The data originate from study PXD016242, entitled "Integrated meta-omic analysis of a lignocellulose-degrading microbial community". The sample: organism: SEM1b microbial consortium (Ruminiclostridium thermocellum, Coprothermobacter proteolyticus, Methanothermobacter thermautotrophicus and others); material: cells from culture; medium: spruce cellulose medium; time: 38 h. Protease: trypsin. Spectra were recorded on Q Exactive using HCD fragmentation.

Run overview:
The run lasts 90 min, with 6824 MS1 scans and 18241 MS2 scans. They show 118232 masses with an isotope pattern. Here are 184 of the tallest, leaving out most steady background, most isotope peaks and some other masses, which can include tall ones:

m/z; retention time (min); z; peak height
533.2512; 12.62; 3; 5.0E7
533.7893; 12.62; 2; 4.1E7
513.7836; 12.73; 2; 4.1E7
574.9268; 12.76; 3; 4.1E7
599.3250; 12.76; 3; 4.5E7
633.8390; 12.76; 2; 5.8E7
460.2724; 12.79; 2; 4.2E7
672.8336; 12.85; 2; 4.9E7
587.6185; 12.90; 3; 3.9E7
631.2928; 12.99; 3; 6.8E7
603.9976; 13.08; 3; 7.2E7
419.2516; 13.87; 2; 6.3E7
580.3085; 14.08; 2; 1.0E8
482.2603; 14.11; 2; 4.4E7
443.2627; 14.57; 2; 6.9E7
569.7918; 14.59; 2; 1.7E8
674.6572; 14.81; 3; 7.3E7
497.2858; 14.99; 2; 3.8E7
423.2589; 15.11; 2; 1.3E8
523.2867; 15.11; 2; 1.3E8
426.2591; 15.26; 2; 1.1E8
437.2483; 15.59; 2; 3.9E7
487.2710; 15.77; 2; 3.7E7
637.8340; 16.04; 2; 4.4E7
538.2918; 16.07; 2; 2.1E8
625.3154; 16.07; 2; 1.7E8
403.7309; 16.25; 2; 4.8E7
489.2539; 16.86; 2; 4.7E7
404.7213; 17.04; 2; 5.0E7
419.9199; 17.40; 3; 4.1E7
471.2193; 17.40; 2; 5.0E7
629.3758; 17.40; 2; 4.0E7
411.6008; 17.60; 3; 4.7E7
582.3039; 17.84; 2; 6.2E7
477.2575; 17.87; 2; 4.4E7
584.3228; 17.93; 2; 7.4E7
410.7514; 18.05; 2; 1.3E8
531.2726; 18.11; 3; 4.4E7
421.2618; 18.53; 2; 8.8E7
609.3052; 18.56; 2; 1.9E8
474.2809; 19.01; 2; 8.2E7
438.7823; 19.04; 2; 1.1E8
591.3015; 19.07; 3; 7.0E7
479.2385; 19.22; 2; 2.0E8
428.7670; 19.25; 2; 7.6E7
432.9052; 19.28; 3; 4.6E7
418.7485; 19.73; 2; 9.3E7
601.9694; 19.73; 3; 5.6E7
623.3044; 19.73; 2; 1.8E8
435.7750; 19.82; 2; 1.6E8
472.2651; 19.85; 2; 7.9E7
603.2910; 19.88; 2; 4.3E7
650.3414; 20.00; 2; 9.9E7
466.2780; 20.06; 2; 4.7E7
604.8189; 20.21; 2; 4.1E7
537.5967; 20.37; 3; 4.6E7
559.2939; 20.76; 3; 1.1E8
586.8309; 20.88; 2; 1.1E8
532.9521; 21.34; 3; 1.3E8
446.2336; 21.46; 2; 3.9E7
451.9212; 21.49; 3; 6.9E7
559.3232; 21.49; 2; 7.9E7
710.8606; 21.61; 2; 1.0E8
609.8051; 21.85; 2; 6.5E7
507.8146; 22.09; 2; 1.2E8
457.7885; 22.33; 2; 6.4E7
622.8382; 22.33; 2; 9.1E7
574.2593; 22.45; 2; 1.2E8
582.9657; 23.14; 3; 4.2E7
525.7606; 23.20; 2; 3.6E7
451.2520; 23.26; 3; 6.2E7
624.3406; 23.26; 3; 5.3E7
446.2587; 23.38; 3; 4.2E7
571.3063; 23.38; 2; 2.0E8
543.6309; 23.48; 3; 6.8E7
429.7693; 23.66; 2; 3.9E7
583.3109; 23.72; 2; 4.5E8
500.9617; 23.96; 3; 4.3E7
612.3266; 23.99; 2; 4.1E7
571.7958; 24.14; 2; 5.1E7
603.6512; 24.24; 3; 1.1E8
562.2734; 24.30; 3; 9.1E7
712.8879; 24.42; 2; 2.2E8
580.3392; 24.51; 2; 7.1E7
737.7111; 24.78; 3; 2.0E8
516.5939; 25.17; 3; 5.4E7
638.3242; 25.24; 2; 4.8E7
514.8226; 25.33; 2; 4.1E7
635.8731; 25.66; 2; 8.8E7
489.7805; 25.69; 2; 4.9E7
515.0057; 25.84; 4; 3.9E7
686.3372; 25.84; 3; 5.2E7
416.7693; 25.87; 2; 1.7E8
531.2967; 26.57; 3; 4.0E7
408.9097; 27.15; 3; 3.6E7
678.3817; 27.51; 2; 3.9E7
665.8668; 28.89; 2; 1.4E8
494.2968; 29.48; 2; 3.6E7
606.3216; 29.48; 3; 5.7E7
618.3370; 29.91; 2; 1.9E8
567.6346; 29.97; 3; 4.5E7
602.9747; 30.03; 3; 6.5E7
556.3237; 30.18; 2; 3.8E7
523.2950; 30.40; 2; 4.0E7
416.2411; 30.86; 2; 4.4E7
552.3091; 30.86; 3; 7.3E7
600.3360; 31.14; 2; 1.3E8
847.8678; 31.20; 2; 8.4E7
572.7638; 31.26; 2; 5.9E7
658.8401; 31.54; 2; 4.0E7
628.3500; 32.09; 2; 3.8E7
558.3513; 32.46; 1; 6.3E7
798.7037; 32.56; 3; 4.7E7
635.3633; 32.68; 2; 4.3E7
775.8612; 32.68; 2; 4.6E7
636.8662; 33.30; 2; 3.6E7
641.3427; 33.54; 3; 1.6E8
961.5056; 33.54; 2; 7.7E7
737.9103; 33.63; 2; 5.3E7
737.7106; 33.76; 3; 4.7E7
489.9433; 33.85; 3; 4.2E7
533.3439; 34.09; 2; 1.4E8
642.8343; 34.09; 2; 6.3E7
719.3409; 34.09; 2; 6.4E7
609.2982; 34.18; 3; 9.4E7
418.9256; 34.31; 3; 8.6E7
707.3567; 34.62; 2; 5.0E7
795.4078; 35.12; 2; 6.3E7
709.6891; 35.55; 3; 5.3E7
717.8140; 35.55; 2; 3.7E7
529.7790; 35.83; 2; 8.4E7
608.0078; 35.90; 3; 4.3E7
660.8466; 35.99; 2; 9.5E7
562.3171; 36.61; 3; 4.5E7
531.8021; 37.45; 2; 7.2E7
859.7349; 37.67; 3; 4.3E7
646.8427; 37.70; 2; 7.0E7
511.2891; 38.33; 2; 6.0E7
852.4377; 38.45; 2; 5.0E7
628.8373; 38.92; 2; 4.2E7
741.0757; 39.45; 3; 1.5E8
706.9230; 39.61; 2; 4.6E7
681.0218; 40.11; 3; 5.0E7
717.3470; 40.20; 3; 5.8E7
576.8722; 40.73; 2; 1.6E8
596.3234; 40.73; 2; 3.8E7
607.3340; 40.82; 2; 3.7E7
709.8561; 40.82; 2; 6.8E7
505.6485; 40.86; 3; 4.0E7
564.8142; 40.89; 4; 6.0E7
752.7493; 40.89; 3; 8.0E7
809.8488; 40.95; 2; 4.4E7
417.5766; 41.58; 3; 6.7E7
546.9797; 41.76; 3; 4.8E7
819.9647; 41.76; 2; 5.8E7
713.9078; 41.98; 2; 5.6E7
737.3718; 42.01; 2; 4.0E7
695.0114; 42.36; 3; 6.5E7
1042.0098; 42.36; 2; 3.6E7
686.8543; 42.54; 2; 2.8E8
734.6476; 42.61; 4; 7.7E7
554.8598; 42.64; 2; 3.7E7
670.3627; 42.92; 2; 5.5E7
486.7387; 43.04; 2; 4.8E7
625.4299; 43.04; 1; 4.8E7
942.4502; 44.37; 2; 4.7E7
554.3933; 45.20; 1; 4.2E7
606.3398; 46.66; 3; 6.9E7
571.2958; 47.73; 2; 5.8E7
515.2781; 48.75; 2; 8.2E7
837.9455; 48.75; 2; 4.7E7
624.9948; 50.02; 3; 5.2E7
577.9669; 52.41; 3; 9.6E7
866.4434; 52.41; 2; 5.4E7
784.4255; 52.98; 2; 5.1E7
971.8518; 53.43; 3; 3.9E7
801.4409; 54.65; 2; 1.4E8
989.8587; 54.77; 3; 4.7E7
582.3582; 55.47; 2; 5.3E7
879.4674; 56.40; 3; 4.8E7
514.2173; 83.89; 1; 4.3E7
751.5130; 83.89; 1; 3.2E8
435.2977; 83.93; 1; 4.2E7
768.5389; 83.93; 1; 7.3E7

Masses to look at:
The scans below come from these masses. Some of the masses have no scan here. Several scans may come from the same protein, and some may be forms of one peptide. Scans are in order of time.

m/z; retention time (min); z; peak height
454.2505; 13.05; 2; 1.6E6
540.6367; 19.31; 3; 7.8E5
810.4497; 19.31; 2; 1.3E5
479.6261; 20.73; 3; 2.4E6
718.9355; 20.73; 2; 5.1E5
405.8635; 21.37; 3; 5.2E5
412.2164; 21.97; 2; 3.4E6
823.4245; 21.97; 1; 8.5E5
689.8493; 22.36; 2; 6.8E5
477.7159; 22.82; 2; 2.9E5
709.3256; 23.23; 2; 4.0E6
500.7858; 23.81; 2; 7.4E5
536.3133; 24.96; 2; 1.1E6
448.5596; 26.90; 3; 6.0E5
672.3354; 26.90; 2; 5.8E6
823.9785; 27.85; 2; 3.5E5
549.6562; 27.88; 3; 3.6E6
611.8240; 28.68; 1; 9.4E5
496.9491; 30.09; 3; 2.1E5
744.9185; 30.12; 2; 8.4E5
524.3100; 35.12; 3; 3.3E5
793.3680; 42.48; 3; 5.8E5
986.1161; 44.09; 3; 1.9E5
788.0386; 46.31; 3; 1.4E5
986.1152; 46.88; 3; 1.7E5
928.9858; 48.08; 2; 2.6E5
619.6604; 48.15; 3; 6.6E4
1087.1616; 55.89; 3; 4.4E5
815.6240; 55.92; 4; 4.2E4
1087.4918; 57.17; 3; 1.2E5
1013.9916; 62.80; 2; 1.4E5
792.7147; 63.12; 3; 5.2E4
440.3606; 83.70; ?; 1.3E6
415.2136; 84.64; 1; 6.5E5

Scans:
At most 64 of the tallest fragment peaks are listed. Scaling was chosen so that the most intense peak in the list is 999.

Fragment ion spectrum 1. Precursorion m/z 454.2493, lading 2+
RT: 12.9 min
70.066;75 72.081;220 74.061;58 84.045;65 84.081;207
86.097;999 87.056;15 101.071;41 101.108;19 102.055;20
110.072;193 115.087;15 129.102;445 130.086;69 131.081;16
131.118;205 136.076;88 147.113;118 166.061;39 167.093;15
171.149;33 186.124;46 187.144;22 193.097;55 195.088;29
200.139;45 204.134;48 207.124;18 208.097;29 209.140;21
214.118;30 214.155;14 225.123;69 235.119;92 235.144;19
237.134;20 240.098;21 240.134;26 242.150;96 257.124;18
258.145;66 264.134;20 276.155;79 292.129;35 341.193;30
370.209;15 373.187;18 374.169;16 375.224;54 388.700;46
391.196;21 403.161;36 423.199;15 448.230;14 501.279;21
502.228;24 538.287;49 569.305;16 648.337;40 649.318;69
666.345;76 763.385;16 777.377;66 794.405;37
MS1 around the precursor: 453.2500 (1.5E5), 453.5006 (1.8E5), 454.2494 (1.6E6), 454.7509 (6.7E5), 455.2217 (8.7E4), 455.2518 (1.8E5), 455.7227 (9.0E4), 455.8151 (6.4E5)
Rank 1: LQQYVEK (prob. 99%)
Ions assigned: 147.113 [y1], 276.155 [y2], 375.224 [y3], 538.287 [y4], 666.345 [y5], 794.405 [y6], 242.150 [b2], 370.209 [b3], 129.102 [y1-H2O], 130.086 [y1-NH3], 258.145 [y2-H2O], 648.337 [y5-H2O], 649.318 [y5-NH3], 777.377 [y6-NH3], 388.700 [y6-H2O++], 225.123 [b2-NH3], 214.155 [a2], 257.124 [internal QQ], 264.134 [internal QY-CO], 292.129 [internal QY], 391.196 [internal QYV], 72.081 [Imm-V], 84.045 [Imm-E-H2O], 84.081 [Imm-K-NH3], 86.097 [Imm-L/I], 101.071 [Imm-Q], 101.108 [Imm-K], 102.055 [Imm-E], 136.076 [Imm-Y]

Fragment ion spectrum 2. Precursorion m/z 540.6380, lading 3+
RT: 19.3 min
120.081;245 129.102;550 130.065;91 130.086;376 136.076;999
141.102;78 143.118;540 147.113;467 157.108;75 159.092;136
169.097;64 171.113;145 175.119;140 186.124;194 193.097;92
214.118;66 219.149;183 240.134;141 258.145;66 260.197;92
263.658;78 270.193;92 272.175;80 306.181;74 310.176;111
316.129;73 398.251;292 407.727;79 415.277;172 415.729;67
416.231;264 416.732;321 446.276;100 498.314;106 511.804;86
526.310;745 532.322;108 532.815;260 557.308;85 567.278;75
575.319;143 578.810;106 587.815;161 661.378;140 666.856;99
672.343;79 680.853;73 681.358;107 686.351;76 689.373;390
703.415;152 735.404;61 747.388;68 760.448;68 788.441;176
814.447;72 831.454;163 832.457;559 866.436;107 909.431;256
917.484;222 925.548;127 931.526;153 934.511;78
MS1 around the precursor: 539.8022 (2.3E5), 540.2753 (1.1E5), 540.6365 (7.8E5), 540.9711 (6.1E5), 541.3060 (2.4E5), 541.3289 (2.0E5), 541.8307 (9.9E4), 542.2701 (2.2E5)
Rank 1: RLQQYVEKEWIK (prob. 99%)
Ions assigned: 147.113 [y1], 260.197 [y2], 446.276 [y3], 575.319 [y4], 703.415 [y5], 832.457 [y6], 416.732 [y6++], 931.526 [y7], 270.193 [b2], 398.251 [b3], 526.310 [b4], 263.658 [b4++], 689.373 [b5], 788.441 [b6], 917.484 [b7], 587.815 [b9++], 680.853 [b10++], 129.102 [y1-H2O], 130.086 [y1-NH3], 557.308 [y4-H2O], 814.447 [y6-H2O], 407.727 [y6-H2O++], 666.856 [y10-H2O++], 672.343 [b5-NH3], 578.810 [b9-H2O++], 498.314 [a4], 661.378 [a5], 760.448 [a6], 240.134 [internal EK-H2O], 258.145 [internal EK], 316.129 [internal EW], 136.076 [Imm-Y], 159.092 [Imm-W], 681.358 [b10++ 13C]

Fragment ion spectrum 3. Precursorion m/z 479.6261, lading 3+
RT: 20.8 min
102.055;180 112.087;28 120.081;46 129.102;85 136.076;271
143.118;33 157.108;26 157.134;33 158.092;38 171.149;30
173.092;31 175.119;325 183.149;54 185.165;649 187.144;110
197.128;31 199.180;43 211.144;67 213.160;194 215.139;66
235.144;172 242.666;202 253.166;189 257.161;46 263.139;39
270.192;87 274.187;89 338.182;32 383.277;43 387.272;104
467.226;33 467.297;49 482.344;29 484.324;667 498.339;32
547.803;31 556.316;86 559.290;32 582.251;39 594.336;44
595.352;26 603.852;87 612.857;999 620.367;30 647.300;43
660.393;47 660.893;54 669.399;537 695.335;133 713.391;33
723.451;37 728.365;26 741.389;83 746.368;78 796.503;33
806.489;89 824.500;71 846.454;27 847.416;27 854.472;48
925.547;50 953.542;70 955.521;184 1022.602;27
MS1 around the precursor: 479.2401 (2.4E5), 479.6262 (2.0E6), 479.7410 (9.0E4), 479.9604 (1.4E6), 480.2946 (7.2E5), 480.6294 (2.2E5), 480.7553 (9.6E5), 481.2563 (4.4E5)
Rank 1: VLIRPSGTEPLVR (prob. 99%)
Ions assigned: 175.119 [y1], 274.187 [y2], 387.272 [y3], 484.324 [y4], 242.666 [y4++], 955.521 [y9], 556.316 [y10++], 612.857 [y11++], 669.399 [y12++], 213.160 [b2], 482.344 [b4], 723.451 [b7], 824.500 [b8], 953.542 [b9], 157.108 [y1-H2O], 158.092 [y1-NH3], 257.161 [y2-NH3], 467.297 [y4-NH3], 595.352 [y5-H2O], 547.803 [y10-NH3++], 603.852 [y11-H2O++], 660.393 [y12-H2O++], 806.489 [b8-H2O], 185.165 [a2], 796.503 [a8], 925.547 [a9], 183.149 [internal PL-CO], 211.144 [internal PL], 270.192 [internal IR], 383.277 [internal LIR], 102.055 [Imm-E], 112.087 [Imm-R-NH3], 660.893 [y12-H2O++ 13C]

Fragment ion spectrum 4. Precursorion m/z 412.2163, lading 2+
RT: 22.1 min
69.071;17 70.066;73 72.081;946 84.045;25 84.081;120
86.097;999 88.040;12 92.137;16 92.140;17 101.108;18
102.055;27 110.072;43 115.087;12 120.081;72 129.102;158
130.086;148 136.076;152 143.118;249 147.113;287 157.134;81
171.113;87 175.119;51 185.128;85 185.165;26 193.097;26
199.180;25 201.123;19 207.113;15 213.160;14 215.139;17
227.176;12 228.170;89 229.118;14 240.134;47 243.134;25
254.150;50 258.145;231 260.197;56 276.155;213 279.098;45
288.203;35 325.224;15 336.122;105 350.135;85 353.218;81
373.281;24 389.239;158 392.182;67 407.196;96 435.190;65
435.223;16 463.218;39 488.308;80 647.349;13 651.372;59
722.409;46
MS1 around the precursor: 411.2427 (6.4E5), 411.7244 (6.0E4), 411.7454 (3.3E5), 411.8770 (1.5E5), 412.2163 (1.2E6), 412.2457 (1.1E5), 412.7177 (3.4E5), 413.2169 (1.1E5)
Rank 1: LAC[+47.9847]VIEK (prob. 90%)
Ions assigned: 147.113 [y1], 276.155 [y2], 389.239 [y3], 488.308 [y4], 185.128 [b2], 336.122 [b3], 435.190 [b4], 129.102 [y1-H2O], 130.086 [y1-NH3], 258.145 [y2-H2O], 157.134 [a2], 407.196 [a4], 185.165 [internal VI-CO], 213.160 [internal VI], 215.139 [internal IE-CO], 243.134 [internal IE], 72.081 [Imm-V], 84.045 [Imm-E-H2O], 84.081 [Imm-K-NH3], 86.097 [Imm-L/I], 101.108 [Imm-K], 102.055 [Imm-E]

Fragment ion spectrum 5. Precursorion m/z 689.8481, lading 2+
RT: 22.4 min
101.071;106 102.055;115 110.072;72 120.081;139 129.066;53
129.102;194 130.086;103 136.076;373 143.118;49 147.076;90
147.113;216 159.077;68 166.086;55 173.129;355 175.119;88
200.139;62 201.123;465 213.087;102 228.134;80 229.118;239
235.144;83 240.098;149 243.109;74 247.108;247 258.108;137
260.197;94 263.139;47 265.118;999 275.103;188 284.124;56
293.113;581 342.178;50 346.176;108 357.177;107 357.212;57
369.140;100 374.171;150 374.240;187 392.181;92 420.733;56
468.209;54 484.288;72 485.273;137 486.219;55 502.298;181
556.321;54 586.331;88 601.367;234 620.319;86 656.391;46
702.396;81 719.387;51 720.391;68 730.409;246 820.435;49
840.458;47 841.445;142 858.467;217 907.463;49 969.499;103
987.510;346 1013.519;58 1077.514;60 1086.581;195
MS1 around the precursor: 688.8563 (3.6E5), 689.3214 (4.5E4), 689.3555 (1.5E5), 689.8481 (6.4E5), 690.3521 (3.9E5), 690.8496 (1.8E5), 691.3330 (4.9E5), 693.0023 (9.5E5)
Rank 1: EYVEQEVQNLK (prob. 99%)
Ions assigned: 147.113 [y1], 260.197 [y2], 374.240 [y3], 502.298 [y4], 601.367 [y5], 730.409 [y6], 858.467 [y7], 987.510 [y8], 1086.581 [y9], 293.113 [b2], 392.181 [b3], 129.102 [y1-H2O], 130.086 [y1-NH3], 357.212 [y3-NH3], 484.288 [y4-H2O], 485.273 [y4-NH3], 840.458 [y7-H2O], 841.445 [y7-NH3], 420.733 [y7-H2O++], 969.499 [y8-H2O], 275.103 [b2-H2O], 374.171 [b3-H2O], 102.055 [a1], 265.118 [a2], 200.139 [internal VQ-CO], 201.123 [internal VE-CO], 228.134 [internal VQ], 229.118 [internal VE], 235.144 [internal YV-CO], 240.098 [internal EQ-H2O], 243.109 [internal QN], 258.108 [internal EQ], 263.139 [internal YV], 342.178 [internal VQN], 357.177 [internal VEQ], 486.219 [internal VEQE], 101.071 [Imm-Q], 136.076 [Imm-Y]

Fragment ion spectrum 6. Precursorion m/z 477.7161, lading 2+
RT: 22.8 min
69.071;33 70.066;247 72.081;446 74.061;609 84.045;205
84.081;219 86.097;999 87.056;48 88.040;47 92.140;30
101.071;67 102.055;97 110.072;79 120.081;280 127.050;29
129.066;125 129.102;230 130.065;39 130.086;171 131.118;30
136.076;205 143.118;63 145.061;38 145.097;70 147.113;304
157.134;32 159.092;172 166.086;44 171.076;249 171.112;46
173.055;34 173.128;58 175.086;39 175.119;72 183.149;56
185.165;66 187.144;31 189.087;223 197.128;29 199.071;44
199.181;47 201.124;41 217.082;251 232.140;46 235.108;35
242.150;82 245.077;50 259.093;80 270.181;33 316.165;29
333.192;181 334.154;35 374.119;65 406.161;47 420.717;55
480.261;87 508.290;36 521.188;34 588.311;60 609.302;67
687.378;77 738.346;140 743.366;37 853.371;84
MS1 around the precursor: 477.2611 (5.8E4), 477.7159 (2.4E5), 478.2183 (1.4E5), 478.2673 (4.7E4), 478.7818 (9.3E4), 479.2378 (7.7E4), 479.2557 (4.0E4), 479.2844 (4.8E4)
Rank 1: TDEEFWK (prob. 99%)
Ions assigned: 147.113 [y1], 333.192 [y2], 480.261 [y3], 609.302 [y4], 738.346 [y5], 853.371 [y6], 217.082 [b2], 129.102 [y1-H2O], 130.086 [y1-NH3], 316.165 [y2-NH3], 199.071 [b2-H2O], 74.061 [a1], 189.087 [a2], 374.119 [internal DEE], 406.161 [internal EEF], 521.188 [internal DEEF], 84.045 [Imm-E-H2O], 84.081 [Imm-K-NH3], 88.040 [Imm-D], 102.055 [Imm-E], 120.081 [Imm-F], 159.092 [Imm-W]

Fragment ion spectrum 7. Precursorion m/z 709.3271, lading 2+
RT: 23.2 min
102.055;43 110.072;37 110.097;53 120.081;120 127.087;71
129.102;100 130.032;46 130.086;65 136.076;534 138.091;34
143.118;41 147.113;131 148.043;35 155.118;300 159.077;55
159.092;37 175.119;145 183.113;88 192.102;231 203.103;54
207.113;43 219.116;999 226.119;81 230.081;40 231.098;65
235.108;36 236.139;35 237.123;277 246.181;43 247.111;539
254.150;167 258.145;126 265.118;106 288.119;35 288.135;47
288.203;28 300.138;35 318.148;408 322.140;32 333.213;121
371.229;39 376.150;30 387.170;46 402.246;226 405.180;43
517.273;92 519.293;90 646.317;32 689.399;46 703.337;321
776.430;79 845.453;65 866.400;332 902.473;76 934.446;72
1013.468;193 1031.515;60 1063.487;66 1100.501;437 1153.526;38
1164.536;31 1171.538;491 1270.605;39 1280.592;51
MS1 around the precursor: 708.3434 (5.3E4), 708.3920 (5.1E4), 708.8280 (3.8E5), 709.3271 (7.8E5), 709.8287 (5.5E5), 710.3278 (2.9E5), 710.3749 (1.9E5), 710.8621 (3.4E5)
Rank 1: M[+15.9949]VASFYGEDNIR (prob. 75%)
Ions assigned: 175.119 [y1], 288.203 [y2], 402.246 [y3], 517.273 [y4], 646.317 [y5], 703.337 [y6], 866.400 [y7], 1013.468 [y8], 1100.501 [y9], 1171.538 [y10], 1270.605 [y11], 247.111 [b2], 318.148 [b3], 405.180 [b4], 1153.526 [y10-H2O], 183.113 [b2-CH4SO], 254.150 [b3-CH4SO], 300.138 [b3-H2O], 387.170 [b4-H2O], 219.116 [a2], 159.077 [internal AS], 207.113 [internal SF-CO], 235.108 [internal SF], 258.145 [internal VAS], 102.055 [Imm-E], 120.081 [Imm-F], 136.076 [Imm-Y]

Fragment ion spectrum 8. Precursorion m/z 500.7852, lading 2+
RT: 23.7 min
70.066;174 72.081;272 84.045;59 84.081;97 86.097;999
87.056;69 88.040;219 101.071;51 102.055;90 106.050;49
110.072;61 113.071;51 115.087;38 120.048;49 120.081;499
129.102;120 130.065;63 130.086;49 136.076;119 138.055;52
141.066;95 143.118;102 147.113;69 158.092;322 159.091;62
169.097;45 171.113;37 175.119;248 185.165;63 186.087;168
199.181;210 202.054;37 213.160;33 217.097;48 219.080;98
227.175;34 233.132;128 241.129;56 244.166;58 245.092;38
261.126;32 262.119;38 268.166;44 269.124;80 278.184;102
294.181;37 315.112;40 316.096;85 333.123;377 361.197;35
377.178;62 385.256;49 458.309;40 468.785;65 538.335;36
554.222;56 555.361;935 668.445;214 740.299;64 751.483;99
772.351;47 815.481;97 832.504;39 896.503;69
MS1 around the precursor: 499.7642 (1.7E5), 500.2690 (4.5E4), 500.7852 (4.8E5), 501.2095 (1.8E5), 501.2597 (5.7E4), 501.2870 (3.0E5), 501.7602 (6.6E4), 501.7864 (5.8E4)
Rank 1: NAM[+15.9949]IPAVLR (prob. 99%)
Ions assigned: 175.119 [y1], 458.309 [y4], 555.361 [y5], 278.184 [y5++], 668.445 [y6], 815.481 [y7], 186.087 [b2], 333.123 [b3], 538.335 [y5-NH3], 751.483 [y7-CH4SO], 269.124 [b3-CH4SO], 315.112 [b3-H2O], 316.096 [b3-NH3], 87.056 [a1], 158.092 [a2], 468.785 [precursor-CH4SO++], 143.118 [internal AV-CO], 169.097 [internal PA], 171.113 [internal AV], 185.165 [internal VL-CO], 213.160 [internal VL], 219.080 [internal AM[+15.9949]], 233.132 [internal M[+15.9949]I-CO], 261.126 [internal M[+15.9949]I], 268.166 [internal PAV], 70.066 [Imm-P], 72.081 [Imm-V], 86.097 [Imm-L/I]

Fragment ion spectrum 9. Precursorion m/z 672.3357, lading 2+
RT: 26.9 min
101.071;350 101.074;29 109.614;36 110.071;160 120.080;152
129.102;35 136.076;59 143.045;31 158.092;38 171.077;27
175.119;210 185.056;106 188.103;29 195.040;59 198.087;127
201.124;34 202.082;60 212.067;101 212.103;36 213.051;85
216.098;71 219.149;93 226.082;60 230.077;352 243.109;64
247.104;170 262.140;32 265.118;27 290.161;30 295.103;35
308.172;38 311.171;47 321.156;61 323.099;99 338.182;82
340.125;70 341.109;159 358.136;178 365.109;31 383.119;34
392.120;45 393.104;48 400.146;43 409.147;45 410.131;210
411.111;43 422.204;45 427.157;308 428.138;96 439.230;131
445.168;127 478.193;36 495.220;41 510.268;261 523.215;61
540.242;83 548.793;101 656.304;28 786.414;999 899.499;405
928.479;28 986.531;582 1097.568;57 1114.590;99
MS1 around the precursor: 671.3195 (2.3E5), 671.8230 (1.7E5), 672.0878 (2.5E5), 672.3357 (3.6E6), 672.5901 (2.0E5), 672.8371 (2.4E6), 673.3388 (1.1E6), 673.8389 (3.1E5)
Rank 1: DNQSIIYATYR (prob. 99%)
Ions assigned: 175.119 [y1], 338.182 [y2], 439.230 [y3], 510.268 [y4], 786.414 [y6], 899.499 [y7], 986.531 [y8], 1114.590 [y9], 230.077 [b2], 358.136 [b3], 445.168 [b4], 158.092 [y1-NH3], 321.156 [y2-NH3], 422.204 [y3-NH3], 656.304 [y5-NH3], 1097.568 [y9-NH3], 548.793 [y9-H2O++], 212.067 [b2-H2O], 213.051 [b2-NH3], 340.125 [b3-H2O], 341.109 [b3-NH3], 427.157 [b4-H2O], 428.138 [b4-NH3], 540.242 [b5-H2O], 202.082 [a2], 188.103 [internal QS-CO], 198.087 [internal QS-H2O], 201.124 [internal SI], 216.098 [internal QS], 243.109 [internal NQ], 265.118 [internal TY], 101.071 [Imm-Q], 136.076 [Imm-Y]

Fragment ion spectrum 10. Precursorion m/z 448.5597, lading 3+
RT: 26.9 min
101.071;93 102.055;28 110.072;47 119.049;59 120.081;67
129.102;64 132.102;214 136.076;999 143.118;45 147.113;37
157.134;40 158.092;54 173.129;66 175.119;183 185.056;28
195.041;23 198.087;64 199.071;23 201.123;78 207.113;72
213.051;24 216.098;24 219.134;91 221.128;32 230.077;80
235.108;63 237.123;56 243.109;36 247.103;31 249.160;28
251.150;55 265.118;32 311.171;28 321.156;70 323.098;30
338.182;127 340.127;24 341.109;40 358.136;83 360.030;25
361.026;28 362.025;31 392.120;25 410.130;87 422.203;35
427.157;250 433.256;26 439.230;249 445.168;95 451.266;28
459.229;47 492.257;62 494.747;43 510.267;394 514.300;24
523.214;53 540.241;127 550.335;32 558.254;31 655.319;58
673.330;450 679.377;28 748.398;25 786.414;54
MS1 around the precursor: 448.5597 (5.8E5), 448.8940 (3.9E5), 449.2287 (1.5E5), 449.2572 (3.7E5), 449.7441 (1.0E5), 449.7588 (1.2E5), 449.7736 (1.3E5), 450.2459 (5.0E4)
Same neutral mass as scan 9, in a different charge state and at about the same time. Shared peaks include that scan's b2, b3, b4, y1, y2, y3, y4 and y6.
Rank 1: DNQSIIYATYR (prob. 99%)
Ions assigned: 175.119 [y1], 338.182 [y2], 439.230 [y3], 510.267 [y4], 673.330 [y5], 786.414 [y6], 230.077 [b2], 358.136 [b3], 445.168 [b4], 558.254 [b5], 158.092 [y1-NH3], 321.156 [y2-NH3], 422.203 [y3-NH3], 492.257 [y4-H2O], 655.319 [y5-H2O], 213.051 [b2-NH3], 340.127 [b3-H2O], 341.109 [b3-NH3], 427.157 [b4-H2O], 540.241 [b5-H2O], 173.129 [internal SI-CO], 198.087 [internal QS-H2O], 201.123 [internal SI], 207.113 [internal YA-CO], 216.098 [internal QS], 235.108 [internal YA], 237.123 [internal TY-CO], 243.109 [internal NQ], 265.118 [internal TY], 101.071 [Imm-Q], 136.076 [Imm-Y]

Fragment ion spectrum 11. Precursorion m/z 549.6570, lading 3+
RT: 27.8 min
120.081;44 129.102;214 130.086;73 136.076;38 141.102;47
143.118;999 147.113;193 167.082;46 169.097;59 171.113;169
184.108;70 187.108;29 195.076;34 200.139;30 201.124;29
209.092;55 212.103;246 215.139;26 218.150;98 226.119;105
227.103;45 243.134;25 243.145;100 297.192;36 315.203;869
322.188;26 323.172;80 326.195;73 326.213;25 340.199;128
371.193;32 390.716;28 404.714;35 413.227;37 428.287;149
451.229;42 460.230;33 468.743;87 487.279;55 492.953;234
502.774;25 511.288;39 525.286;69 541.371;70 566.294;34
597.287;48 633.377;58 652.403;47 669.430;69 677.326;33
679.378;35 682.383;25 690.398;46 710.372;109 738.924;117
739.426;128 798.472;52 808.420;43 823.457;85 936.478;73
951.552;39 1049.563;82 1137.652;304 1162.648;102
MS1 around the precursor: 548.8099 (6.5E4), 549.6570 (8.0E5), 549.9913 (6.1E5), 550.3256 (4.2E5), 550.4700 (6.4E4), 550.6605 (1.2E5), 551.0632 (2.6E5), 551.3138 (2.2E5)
Rank 1: GIPNKPELEQIIPAK (prob. 99%)
Ions assigned: 147.113 [y1], 218.150 [y2], 315.203 [y3], 428.287 [y4], 541.371 [y5], 669.430 [y6], 798.472 [y7], 1137.652 [y10], 633.377 [y11++], 690.398 [y12++], 738.924 [y13++], 492.953 [y13+++], 171.113 [b2], 129.102 [y1-H2O], 130.086 [y1-NH3], 200.139 [y2-H2O], 201.124 [y2-NH3], 297.192 [y3-H2O], 652.403 [y6-NH3], 143.118 [a2], 141.102 [internal PA-CO], 169.097 [internal PA], 184.108 [internal PN-CO], 209.092 [internal PE-H2O], 212.103 [internal PN], 215.139 [internal EL-CO], 227.103 [internal PE], 243.134 [internal EL], 243.145 [internal NK], 340.199 [internal PNK], 371.193 [internal LEQ], 566.294 [internal PNKPE], 597.287 [internal PELEQ], 679.378 [internal PNKPEL], 710.372 [internal PELEQI], 739.426 [y13++ 13C]

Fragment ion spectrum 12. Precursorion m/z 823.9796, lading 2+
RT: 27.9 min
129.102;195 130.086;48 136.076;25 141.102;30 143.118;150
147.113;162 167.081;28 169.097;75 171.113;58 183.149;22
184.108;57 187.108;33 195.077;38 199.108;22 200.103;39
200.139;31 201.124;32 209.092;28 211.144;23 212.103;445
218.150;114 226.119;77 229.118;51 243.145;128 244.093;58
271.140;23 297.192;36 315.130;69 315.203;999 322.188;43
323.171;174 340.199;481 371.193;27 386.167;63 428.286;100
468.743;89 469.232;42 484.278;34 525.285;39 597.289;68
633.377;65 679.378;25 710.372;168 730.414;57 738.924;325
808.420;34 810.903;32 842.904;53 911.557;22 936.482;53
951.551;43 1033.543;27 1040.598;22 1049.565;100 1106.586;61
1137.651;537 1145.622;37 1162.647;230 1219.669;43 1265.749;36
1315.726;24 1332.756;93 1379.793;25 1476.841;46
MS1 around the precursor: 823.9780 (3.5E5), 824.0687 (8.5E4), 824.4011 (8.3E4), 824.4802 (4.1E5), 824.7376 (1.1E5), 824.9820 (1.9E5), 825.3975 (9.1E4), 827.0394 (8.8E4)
The same neutral mass as scan 11, in a different charge state and at about the same time. Recurring here: scan 11's b2, y1, y2, y3, y4, y10, y11++ and y13++.
Rank 1: GIPNKPELEQIIPAK (prob. 99%)
Ions assigned: 147.113 [y1], 218.150 [y2], 315.203 [y3], 428.286 [y4], 911.557 [y8], 1040.598 [y9], 1137.651 [y10], 1265.749 [y11], 633.377 [y11++], 1379.793 [y12], 1476.841 [y13], 738.924 [y13++], 171.113 [b2], 1106.586 [b10], 1219.669 [b11], 1332.756 [b12], 129.102 [y1-H2O], 130.086 [y1-NH3], 200.139 [y2-H2O], 201.124 [y2-NH3], 297.192 [y3-H2O], 730.414 [y13-NH3++], 1315.726 [b12-NH3], 143.118 [a2], 141.102 [internal PA-CO], 169.097 [internal PA], 183.149 [internal IP-CO], 184.108 [internal PN-CO], 211.144 [internal IP], 212.103 [internal PN], 243.145 [internal NK], 340.199 [internal PNK], 371.193 [internal LEQ], 469.232 [internal PELE], 484.278 [internal LEQI], 597.289 [internal PELEQ], 679.378 [internal PNKPEL], 710.372 [internal PELEQI]

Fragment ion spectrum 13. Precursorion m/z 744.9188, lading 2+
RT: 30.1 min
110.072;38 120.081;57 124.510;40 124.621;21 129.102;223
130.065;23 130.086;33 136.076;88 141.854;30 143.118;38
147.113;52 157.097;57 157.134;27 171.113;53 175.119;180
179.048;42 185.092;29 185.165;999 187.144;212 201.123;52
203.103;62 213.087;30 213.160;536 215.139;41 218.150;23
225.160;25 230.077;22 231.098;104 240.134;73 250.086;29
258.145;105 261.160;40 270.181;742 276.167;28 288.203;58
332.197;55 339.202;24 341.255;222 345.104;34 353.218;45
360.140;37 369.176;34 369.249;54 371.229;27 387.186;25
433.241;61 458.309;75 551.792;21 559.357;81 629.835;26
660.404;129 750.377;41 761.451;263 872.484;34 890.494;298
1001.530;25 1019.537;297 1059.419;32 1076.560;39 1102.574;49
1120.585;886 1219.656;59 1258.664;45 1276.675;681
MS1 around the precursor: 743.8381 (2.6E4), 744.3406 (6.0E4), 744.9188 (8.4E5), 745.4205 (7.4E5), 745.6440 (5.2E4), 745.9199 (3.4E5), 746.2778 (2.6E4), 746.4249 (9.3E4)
Rank 1: VIGVTEETTTGLIR (prob. 99%)
Ions assigned: 175.119 [y1], 288.203 [y2], 458.309 [y4], 559.357 [y5], 660.404 [y6], 761.451 [y7], 890.494 [y8], 1019.537 [y9], 1120.585 [y10], 1219.656 [y11], 1276.675 [y12], 213.160 [b2], 270.181 [b3], 369.249 [b4], 872.484 [y8-H2O], 1001.530 [y9-H2O], 1102.574 [y10-H2O], 551.792 [y10-H2O++], 1258.664 [y12-H2O], 629.835 [y12-H2O++], 185.165 [a2], 341.255 [a4], 129.102 [internal GV-CO], 143.118 [internal IG-CO], 157.097 [internal GV], 171.113 [internal IG], 185.092 [internal TT-H2O], 201.123 [internal VT], 203.103 [internal TT], 213.087 [internal TE-H2O], 231.098 [internal TE], 240.134 [internal GVT-H2O], 258.145 [internal GVT], 360.140 [internal TEE], 371.229 [internal IGVT], 387.186 [internal GVTE]

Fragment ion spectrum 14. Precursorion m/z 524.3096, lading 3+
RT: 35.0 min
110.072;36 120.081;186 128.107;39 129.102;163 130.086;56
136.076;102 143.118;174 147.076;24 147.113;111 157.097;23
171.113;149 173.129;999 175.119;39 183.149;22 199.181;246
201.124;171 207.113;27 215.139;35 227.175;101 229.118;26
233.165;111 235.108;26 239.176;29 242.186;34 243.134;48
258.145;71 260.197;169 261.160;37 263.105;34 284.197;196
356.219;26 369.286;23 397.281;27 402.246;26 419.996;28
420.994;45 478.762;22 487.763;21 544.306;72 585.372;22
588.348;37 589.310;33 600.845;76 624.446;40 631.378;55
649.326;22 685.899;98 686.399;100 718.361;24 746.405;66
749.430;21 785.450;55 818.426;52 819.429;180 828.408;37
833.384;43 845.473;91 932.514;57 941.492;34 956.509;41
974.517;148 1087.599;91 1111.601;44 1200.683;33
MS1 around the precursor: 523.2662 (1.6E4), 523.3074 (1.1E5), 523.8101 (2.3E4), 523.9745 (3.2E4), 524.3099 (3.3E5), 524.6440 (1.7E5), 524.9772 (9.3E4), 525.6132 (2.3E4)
Rank 1: SLGILLEVDKQDLK (prob. 99%)
Ions assigned: 147.113 [y1], 260.197 [y2], 631.378 [y5], 746.405 [y6], 845.473 [y7], 974.517 [y8], 487.763 [y8++], 1087.599 [y9], 544.306 [y9++], 1200.683 [y10], 600.845 [y10++], 685.899 [y12++], 201.124 [b2], 258.145 [b3], 129.102 [y1-H2O], 130.086 [y1-NH3], 242.186 [y2-H2O], 956.509 [y8-H2O], 173.129 [a2], 143.118 [internal LG-CO], 171.113 [internal LG], 199.181 [internal IL-CO], 215.139 [internal LE-CO], 227.175 [internal IL], 229.118 [internal EV], 243.134 [internal LE], 284.197 [internal LGI], 356.219 [internal LLE], 397.281 [internal LGIL], 686.399 [y12++ 13C]

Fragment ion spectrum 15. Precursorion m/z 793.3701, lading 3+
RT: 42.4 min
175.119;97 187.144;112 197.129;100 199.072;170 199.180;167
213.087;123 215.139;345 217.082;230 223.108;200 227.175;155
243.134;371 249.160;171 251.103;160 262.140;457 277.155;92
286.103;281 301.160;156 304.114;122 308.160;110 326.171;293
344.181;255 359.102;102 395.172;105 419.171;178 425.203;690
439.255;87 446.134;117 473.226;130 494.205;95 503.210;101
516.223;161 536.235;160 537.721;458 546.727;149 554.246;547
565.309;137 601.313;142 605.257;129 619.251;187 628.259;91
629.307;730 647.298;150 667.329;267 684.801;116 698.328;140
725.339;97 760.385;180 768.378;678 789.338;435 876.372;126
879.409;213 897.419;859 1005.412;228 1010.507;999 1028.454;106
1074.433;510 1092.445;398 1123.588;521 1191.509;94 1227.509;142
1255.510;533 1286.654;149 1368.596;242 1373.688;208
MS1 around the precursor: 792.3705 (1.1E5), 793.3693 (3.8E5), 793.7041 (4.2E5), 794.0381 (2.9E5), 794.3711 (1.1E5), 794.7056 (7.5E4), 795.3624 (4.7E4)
Rank 1: M[+15.9949]RDPLC[+57.0215]SESYLLETIEYDK (prob. 99%)
Ions assigned: 262.140 [y2], 425.203 [y3], 554.246 [y4], 667.329 [y5], 768.378 [y6], 897.419 [y7], 1010.507 [y8], 1123.588 [y9], 1286.654 [y10], 1373.688 [y11], 419.171 [b3], 516.223 [b4], 629.307 [b5], 789.338 [b6], 395.172 [b6++], 876.372 [b7], 1005.412 [b8], 503.210 [b8++], 1092.445 [b9], 546.727 [b9++], 1255.510 [b10], 628.259 [b10++], 1368.596 [b11], 684.801 [b11++], 536.235 [y4-H2O], 879.409 [y7-H2O], 565.309 [b5-CH4SO], 725.339 [b6-CH4SO], 494.205 [b8-H2O++], 1074.433 [b9-H2O], 537.721 [b9-H2O++], 1191.509 [b10-CH4SO], 619.251 [b10-H2O++], 601.313 [a5], 1227.509 [a10], 187.144 [internal TI-CO], 197.129 [internal TI-H2O], 199.072 [internal SE-H2O], 199.180 [internal LL-CO], 213.087 [internal DP], 215.139 [internal TI], 217.082 [internal SE], 223.108 [internal SY-CO], 227.175 [internal LL], 243.134 [internal LE], 249.160 [internal YL-CO], 251.103 [internal SY], 277.155 [internal YL], 286.103 [internal SES-H2O], 304.114 [internal SES], 326.171 [internal DPL], 344.181 [internal LET], 473.226 [internal ETIE]

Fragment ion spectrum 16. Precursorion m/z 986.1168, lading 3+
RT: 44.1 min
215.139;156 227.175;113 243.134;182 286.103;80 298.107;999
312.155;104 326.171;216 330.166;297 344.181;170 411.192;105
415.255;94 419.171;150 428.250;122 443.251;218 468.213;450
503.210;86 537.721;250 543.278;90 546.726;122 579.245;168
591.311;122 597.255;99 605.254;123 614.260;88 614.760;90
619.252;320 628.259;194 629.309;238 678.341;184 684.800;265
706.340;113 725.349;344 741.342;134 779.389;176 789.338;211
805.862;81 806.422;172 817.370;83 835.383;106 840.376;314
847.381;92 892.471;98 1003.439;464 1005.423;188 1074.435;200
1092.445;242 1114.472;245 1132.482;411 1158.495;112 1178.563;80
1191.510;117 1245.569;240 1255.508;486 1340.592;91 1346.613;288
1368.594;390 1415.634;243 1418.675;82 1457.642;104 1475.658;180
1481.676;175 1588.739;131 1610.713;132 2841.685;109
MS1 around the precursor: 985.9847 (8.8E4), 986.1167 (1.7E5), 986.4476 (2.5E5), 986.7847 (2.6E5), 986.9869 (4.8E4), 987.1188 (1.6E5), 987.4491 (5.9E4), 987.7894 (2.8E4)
Compared with scan 15, the neutral mass is about 578.24 Da heavier. Recurring here: that scan's b6, b8++, b9, b9++, b10, b10++, b11 and b11++. Moved by the same mass: that scan's y2 to 840.376 (y7 here), y3 to 1003.439 (y8 here), y4 to 1132.482 (y9 here), y5 to 1245.569 (y10 here), y6 to 1346.613 (y11 here).
Rank 1: M[+15.9949]RDPLC[+57.0215]SESYLLETIEYDKEGIC[+47.9847]K (prob. 90%)
Ions assigned: 298.107 [y2], 411.192 [y3], 468.213 [y4], 597.255 [y5], 725.349 [y6], 840.376 [y7], 1003.439 [y8], 1132.482 [y9], 1245.569 [y10], 1346.613 [y11], 1475.658 [y12], 1588.739 [y13], 419.171 [b3], 629.309 [b5], 789.338 [b6], 503.210 [b8++], 1092.445 [b9], 546.726 [b9++], 1255.508 [b10], 628.259 [b10++], 1368.594 [b11], 684.800 [b11++], 1481.676 [b12], 741.342 [b12++], 1610.713 [b13], 805.862 [b13++], 579.245 [y5-H2O], 1114.472 [y9-H2O], 1457.642 [y12-H2O], 1074.435 [b9-H2O], 537.721 [b9-H2O++], 1191.510 [b10-CH4SO], 619.252 [b10-H2O++], 847.381 [b14-H2O++], 1340.592 [a11], 215.139 [internal TI], 227.175 [internal LL], 243.134 [internal LE], 326.171 [internal DPL], 344.181 [internal LET], 428.250 [internal KEGI]

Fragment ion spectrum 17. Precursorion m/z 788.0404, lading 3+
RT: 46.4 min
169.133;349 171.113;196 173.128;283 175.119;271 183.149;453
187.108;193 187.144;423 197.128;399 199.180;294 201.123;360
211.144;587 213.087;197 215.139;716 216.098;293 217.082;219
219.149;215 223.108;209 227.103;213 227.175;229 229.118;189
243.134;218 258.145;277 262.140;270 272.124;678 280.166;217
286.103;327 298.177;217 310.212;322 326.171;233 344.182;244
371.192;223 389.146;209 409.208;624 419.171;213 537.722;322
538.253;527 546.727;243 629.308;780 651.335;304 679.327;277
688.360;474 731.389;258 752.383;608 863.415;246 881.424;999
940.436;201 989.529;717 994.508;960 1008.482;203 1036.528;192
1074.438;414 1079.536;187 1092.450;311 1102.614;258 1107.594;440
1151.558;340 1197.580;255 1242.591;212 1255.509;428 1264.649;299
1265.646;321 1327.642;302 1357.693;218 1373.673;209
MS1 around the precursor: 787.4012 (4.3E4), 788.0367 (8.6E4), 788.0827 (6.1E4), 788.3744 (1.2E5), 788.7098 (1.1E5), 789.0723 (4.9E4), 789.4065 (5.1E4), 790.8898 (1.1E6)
Rank 1: M[+15.9949]RDPLC[+57.0215]SESYLLETIEFDK (prob. 99%)
Ions assigned: 262.140 [y2], 409.208 [y3], 538.253 [y4], 651.335 [y5], 326.171 [y5++], 752.383 [y6], 881.424 [y7], 994.508 [y8], 1107.594 [y9], 1357.693 [y11], 419.171 [b3], 629.308 [b5], 1092.450 [b9], 546.727 [b9++], 1255.509 [b10], 863.415 [y7-H2O], 1074.438 [b9-H2O], 537.722 [b9-H2O++], 344.182 [internal LET]

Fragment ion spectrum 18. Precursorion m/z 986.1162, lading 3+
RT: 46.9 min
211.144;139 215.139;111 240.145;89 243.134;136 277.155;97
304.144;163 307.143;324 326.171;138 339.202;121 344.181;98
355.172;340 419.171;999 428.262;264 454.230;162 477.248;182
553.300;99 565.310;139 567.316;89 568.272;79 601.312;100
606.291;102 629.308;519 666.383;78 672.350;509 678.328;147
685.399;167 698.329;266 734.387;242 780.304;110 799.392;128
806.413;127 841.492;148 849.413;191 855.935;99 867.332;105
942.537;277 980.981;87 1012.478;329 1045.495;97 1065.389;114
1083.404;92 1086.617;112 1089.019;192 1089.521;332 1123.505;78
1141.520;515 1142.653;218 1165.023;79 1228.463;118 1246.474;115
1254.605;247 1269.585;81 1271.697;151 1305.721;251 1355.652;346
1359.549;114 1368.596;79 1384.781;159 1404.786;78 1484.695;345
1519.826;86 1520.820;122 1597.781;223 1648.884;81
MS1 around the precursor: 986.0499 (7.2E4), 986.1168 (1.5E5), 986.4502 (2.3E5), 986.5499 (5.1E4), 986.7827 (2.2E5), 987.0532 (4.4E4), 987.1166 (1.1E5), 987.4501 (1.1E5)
Rank 1: M[+15.9949]RDPLC[+47.9847]SESYLLETIEYDKEGIC[+57.0215]K (prob. 90%)
Ions assigned: 307.143 [y2], 477.248 [y4], 606.291 [y5], 734.387 [y6], 849.413 [y7], 1012.478 [y8], 1141.520 [y9], 1254.605 [y10], 1355.652 [y11], 678.328 [y11++], 1484.695 [y12], 1597.781 [y13], 799.392 [y13++], 855.935 [y14++], 980.981 [y16++], 1045.495 [y17++], 1089.019 [y18++], 1269.585 [y21++], 304.144 [b2], 419.171 [b3], 629.308 [b5], 780.304 [b6], 867.332 [b7], 1083.404 [b9], 1246.474 [b10], 1359.549 [b11], 1123.505 [y9-H2O], 240.145 [b2-CH4SO], 355.172 [b3-CH4SO], 565.310 [b5-CH4SO], 1065.389 [b9-H2O], 1228.463 [b10-H2O], 601.312 [a5], 211.144 [internal PL], 215.139 [internal TI], 243.134 [internal LE], 277.155 [internal YL], 326.171 [internal DPL], 344.181 [internal LET], 1089.521 [y18++ 13C]

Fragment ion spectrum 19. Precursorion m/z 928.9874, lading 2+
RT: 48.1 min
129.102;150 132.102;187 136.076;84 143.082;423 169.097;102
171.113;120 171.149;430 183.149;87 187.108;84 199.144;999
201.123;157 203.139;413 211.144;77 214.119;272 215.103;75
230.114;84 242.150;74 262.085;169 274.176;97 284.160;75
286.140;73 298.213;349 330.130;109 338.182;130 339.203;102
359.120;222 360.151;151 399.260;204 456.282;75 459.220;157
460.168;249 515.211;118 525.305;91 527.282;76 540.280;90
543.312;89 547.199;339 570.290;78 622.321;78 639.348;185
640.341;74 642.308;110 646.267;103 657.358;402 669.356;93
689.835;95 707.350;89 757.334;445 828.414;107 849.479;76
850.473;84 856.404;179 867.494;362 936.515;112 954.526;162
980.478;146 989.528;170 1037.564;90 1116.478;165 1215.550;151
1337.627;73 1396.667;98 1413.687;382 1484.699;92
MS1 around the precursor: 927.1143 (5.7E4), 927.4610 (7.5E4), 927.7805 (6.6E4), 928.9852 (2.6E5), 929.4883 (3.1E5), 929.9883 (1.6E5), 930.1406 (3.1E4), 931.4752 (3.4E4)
Rank 1: VVVTGSNPLSTQDDVAAAL (prob. 99%)
Ions assigned: 132.102 [y1], 203.139 [y2], 274.176 [y3], 199.144 [b2], 298.213 [b3], 399.260 [b4], 456.282 [b5], 543.312 [b6], 657.358 [b7], 867.494 [b9], 954.526 [b10], 1413.687 [b14], 525.305 [b6-H2O], 639.348 [b7-H2O], 849.479 [b9-H2O], 850.473 [b9-NH3], 936.515 [b10-H2O], 1037.564 [b11-H2O], 1396.667 [b14-NH3], 171.149 [a2], 143.082 [internal AA], 171.113 [internal VA], 183.149 [internal PL-CO], 187.108 [internal DV-CO], 201.123 [internal VT], 211.144 [internal PL], 214.119 [internal AAA], 215.103 [internal DV], 230.114 [internal TQ], 242.150 [internal VAA], 286.140 [internal DVA], 330.130 [internal DDV], 359.120 [internal QDD], 360.151 [internal TGSN], 460.168 [internal TQDD], 527.282 [internal PLSTQ], 642.308 [internal PLSTQD]

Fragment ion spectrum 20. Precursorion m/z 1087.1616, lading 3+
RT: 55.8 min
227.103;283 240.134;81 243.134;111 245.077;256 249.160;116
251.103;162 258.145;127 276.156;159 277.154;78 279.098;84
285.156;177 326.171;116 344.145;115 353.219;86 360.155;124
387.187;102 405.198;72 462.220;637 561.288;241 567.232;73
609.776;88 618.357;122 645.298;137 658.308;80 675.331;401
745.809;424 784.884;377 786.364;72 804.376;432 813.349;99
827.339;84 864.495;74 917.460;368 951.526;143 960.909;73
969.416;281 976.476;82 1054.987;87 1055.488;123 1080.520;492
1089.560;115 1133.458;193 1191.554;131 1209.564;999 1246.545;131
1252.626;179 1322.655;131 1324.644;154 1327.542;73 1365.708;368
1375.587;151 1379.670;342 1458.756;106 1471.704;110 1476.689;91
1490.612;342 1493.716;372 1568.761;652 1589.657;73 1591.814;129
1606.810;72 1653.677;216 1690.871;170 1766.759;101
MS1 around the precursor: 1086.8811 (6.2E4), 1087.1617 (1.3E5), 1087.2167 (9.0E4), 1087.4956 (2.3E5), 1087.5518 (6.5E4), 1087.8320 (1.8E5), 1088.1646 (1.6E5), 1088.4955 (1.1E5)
Rank 1: YSLGSHPDEM[+15.9949]IEDYLNGIEYLENVGEEK (prob. 99%)
Ions assigned: 276.156 [y2], 405.198 [y3], 462.220 [y4], 561.288 [y5], 675.331 [y6], 804.376 [y7], 917.460 [y8], 1080.520 [y9], 1209.564 [y10], 1322.655 [y11], 1379.670 [y12], 1493.716 [y13], 1606.810 [y14], 251.103 [b2], 645.298 [b6], 1133.458 [b10], 567.232 [b10++], 1246.545 [b11], 1375.587 [b12], 1490.612 [b13], 745.809 [b13++], 1653.677 [b14], 827.339 [b14++], 1766.759 [b15], 969.416 [b17++], 258.145 [y2-H2O], 387.187 [y3-H2O], 658.308 [y6-NH3], 786.364 [y7-H2O], 1191.554 [y10-H2O], 1476.689 [y13-NH3], 960.909 [b17-NH3++], 243.134 [internal IE], 245.077 [internal DE], 249.160 [internal YL-CO], 277.154 [internal YL], 279.098 [internal DY], 285.156 [internal LNG]

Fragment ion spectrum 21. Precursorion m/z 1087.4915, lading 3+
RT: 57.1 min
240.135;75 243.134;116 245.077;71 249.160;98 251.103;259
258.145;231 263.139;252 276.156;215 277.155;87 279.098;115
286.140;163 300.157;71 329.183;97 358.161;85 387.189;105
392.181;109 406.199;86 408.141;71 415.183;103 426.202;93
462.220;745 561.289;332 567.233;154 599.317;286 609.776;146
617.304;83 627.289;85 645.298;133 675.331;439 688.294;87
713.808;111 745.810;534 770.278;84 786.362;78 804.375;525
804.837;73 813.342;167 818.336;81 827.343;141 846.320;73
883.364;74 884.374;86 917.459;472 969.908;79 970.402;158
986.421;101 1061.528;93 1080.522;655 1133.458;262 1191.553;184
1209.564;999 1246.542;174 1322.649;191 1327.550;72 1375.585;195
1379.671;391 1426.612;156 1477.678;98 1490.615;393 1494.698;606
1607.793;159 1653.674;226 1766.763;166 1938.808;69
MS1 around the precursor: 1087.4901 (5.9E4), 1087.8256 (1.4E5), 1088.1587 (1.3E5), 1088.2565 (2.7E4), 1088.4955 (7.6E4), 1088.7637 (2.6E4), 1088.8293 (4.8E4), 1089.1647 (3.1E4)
Against scan 20, the neutral mass is about 0.99 Da heavier. Shared peaks include scan 20's y5, y6, y7, y8, y9, y10, y11 and y12. Shifted by that mass, divided by the ion's charge: scan 20's b17++ to 969.908, y13 to 1494.698, y14 to 1607.793.
Rank 1: YSLGSHPDEM[+15.9949]IEDYLN[+0.9840]GIEYLENVGEEK (prob. 98%)
Ions assigned: 276.156 [y2], 462.220 [y4], 561.289 [y5], 675.331 [y6], 804.375 [y7], 917.459 [y8], 1080.522 [y9], 1209.564 [y10], 1322.649 [y11], 1379.671 [y12], 1494.698 [y13], 1607.793 [y14], 251.103 [b2], 645.298 [b6], 986.421 [b9], 1133.458 [b10], 567.233 [b10++], 1246.542 [b11], 1375.585 [b12], 688.294 [b12++], 1490.615 [b13], 745.810 [b13++], 1653.674 [b14], 827.343 [b14++], 1766.763 [b15], 1938.808 [b17], 969.908 [b17++], 258.145 [y2-H2O], 387.189 [y3-H2O], 786.362 [y7-H2O], 1191.553 [y10-H2O], 1477.678 [y13-NH3], 627.289 [b6-H2O], 1426.612 [b13-CH4SO], 818.336 [b14-H2O++], 617.304 [a6], 243.134 [internal IE], 245.077 [internal DE], 249.160 [internal YL-CO], 277.155 [internal YL], 279.098 [internal DY], 286.140 [internal LN[+0.9840]G], 300.157 [internal GIE], 358.161 [internal IED], 392.181 [internal DYL], 406.199 [internal IEY], 408.141 [internal EDY], 415.183 [internal N[+0.9840]GIE], 970.402 [b17++ 13C]

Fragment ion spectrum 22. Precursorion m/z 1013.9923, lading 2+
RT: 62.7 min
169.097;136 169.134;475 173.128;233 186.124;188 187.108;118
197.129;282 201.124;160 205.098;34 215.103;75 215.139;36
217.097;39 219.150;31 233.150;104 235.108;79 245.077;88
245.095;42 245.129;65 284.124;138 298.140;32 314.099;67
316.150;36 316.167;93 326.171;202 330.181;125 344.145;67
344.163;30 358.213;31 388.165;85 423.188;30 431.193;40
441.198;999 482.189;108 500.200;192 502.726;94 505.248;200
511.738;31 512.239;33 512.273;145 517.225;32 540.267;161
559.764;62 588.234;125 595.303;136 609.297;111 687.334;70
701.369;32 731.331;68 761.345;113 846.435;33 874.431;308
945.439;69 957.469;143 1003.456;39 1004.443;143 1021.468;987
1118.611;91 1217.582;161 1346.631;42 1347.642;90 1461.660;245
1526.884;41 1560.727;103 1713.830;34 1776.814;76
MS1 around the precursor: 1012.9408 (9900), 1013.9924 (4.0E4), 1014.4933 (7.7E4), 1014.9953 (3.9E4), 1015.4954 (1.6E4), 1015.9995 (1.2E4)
Rank 1: unknown

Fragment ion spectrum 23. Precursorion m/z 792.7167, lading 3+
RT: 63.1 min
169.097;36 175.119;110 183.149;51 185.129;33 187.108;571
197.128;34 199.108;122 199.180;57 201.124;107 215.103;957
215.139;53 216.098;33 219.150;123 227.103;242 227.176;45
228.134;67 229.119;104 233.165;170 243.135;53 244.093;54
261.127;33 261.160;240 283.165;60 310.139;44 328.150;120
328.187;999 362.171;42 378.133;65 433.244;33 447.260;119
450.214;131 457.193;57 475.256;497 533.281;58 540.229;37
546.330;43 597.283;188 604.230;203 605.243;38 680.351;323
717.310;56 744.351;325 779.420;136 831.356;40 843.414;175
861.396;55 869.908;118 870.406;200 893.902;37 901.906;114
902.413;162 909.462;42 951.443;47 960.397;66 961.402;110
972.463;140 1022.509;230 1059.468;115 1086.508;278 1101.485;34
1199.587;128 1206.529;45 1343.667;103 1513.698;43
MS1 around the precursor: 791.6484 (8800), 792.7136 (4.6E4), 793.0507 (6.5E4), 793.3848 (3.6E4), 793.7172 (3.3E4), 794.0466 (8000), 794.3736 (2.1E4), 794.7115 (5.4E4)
Rank 1: DVLFVPETEM[+15.9949]INEVFFQM[+15.9949]R (prob. 99%)
Ions assigned: 175.119 [y1], 450.214 [y3], 597.283 [y4], 744.351 [y5], 843.414 [y6], 972.463 [y7], 1086.508 [y8], 1199.587 [y9], 901.906 [y14++], 951.443 [y15++], 215.103 [b2], 328.187 [b3], 475.256 [b4], 533.281 [y4-CH4SO], 680.351 [y5-CH4SO], 779.420 [y6-CH4SO], 1022.509 [y8-CH4SO], 869.908 [y14-CH4SO++], 187.108 [a2], 447.260 [a4], 197.128 [internal VP], 199.108 [internal PE-CO], 201.124 [internal EV-CO], 216.098 [internal NE-CO], 227.103 [internal PE], 228.134 [internal IN], 229.119 [internal EV], 233.165 [internal LF-CO], 244.093 [internal NE], 261.127 [internal M[+15.9949]I], 261.160 [internal LF], 310.139 [internal PET-H2O], 328.150 [internal PET], 378.133 [internal TEM[+15.9949]], 457.193 [internal PETE], 604.230 [internal PETEM[+15.9949]], 717.310 [internal PETEM[+15.9949]I], 870.406 [y14-CH4SO++ 13C], 902.413 [y14++ 13C]

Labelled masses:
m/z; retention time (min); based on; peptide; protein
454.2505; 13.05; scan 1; LQQYVEK; a variant or close relative of DUF1911 domain-containing protein (A3DEP9)
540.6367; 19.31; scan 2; RLQQYVEKEWIK; a variant or close relative of DUF1911 domain-containing protein (A3DEP9)
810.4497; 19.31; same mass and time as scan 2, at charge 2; RLQQYVEKEWIK; a variant or close relative of DUF1911 domain-containing protein (A3DEP9)
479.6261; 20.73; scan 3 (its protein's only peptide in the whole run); VLIRPSGTEPLVR; glmM (rests on one peptide)
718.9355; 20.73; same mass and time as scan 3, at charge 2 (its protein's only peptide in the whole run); VLIRPSGTEPLVR; glmM (rests on one peptide)
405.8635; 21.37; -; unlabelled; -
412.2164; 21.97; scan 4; LAC[+47.9847]VIEK; DUF1911 domain-containing protein (A3DEP9)
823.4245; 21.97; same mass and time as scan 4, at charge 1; LAC[+47.9847]VIEK; DUF1911 domain-containing protein (A3DEP9)
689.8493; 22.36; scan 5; EYVEQEVQNLK; Peptidase M16 domain protein (A3DE39)
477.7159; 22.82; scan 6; TDEEFWK; a variant or close relative of DUF1911 domain-containing protein (A3DEP9)
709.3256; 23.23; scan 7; M[+15.9949]VASFYGEDNIR (uncertain); -
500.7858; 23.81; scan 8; NAM[+15.9949]IPAVLR; Peptidase M16 domain protein (A3DE39)
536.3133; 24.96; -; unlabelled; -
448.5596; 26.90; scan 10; DNQSIIYATYR; a variant or close relative of DUF1911 domain-containing protein (A3DEP9)
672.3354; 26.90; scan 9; DNQSIIYATYR; a variant or close relative of DUF1911 domain-containing protein (A3DEP9)
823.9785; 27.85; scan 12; GIPNKPELEQIIPAK; a variant or close relative of DUF1911 domain-containing protein (A3DEP9)
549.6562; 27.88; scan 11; GIPNKPELEQIIPAK; a variant or close relative of DUF1911 domain-containing protein (A3DEP9)
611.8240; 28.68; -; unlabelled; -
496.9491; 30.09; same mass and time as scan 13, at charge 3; VIGVTEETTTGLIR; ahcY
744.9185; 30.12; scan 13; VIGVTEETTTGLIR; ahcY
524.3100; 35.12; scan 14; SLGILLEVDKQDLK; DUF1911 domain-containing protein (A3DEP9)
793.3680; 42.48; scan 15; M[+15.9949]RDPLC[+57.0215]SESYLLETIEYDK; DUF1911 domain-containing protein (A3DEP9)
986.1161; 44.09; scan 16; M[+15.9949]RDPLC[+57.0215]SESYLLETIEYDKEGIC[+47.9847]K; DUF1911 domain-containing protein (A3DEP9)
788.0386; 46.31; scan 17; M[+15.9949]RDPLC[+57.0215]SESYLLETIEFDK; a variant or close relative of DUF1911 domain-containing protein (A3DEP9)
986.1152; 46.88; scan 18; M[+15.9949]RDPLC[+47.9847]SESYLLETIEYDKEGIC[+57.0215]K; DUF1911 domain-containing protein (A3DEP9)
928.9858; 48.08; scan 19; VVVTGSNPLSTQDDVAAAL; ahcY
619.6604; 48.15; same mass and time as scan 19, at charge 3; VVVTGSNPLSTQDDVAAAL; ahcY
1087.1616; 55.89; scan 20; YSLGSHPDEM[+15.9949]IEDYLNGIEYLENVGEEK; DUF1911 domain-containing protein (A3DEP9)
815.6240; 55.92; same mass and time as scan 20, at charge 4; YSLGSHPDEM[+15.9949]IEDYLNGIEYLENVGEEK; DUF1911 domain-containing protein (A3DEP9)
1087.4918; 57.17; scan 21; YSLGSHPDEM[+15.9949]IEDYLN[+0.9840]GIEYLENVGEEK; DUF1911 domain-containing protein (A3DEP9)
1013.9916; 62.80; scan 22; unlabelled; -
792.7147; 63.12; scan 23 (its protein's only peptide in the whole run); DVLFVPETEM[+15.9949]INEVFFQM[+15.9949]R; CBS domain protein (B5Y9X2) (rests on one peptide)
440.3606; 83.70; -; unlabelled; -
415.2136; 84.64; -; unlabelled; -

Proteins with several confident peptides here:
- Scans 1, 2, 4, 6, 9, 10, 11, 12, 14, 15, 16, 17, 18, 20 and 21: 11 peptides of DUF1911 domain-containing protein (Cthe_1196, A3DEP9, Acetivibrio thermocellus) or of its close relatives.
- Scans 5 and 8: 2 peptides of Peptidase M16 domain protein (Cthe_0986, A3DE39, Acetivibrio thermocellus). These scans cover residues 50-58 and 138-148 of its 430 residues.
- Scans 13 and 19: 2 peptides of Adenosylhomocysteinase (ahcY, B5Y6W7, Coprothermobacter proteolyticus). These scans cover residues 69-87 and 142-155 of its 412 residues.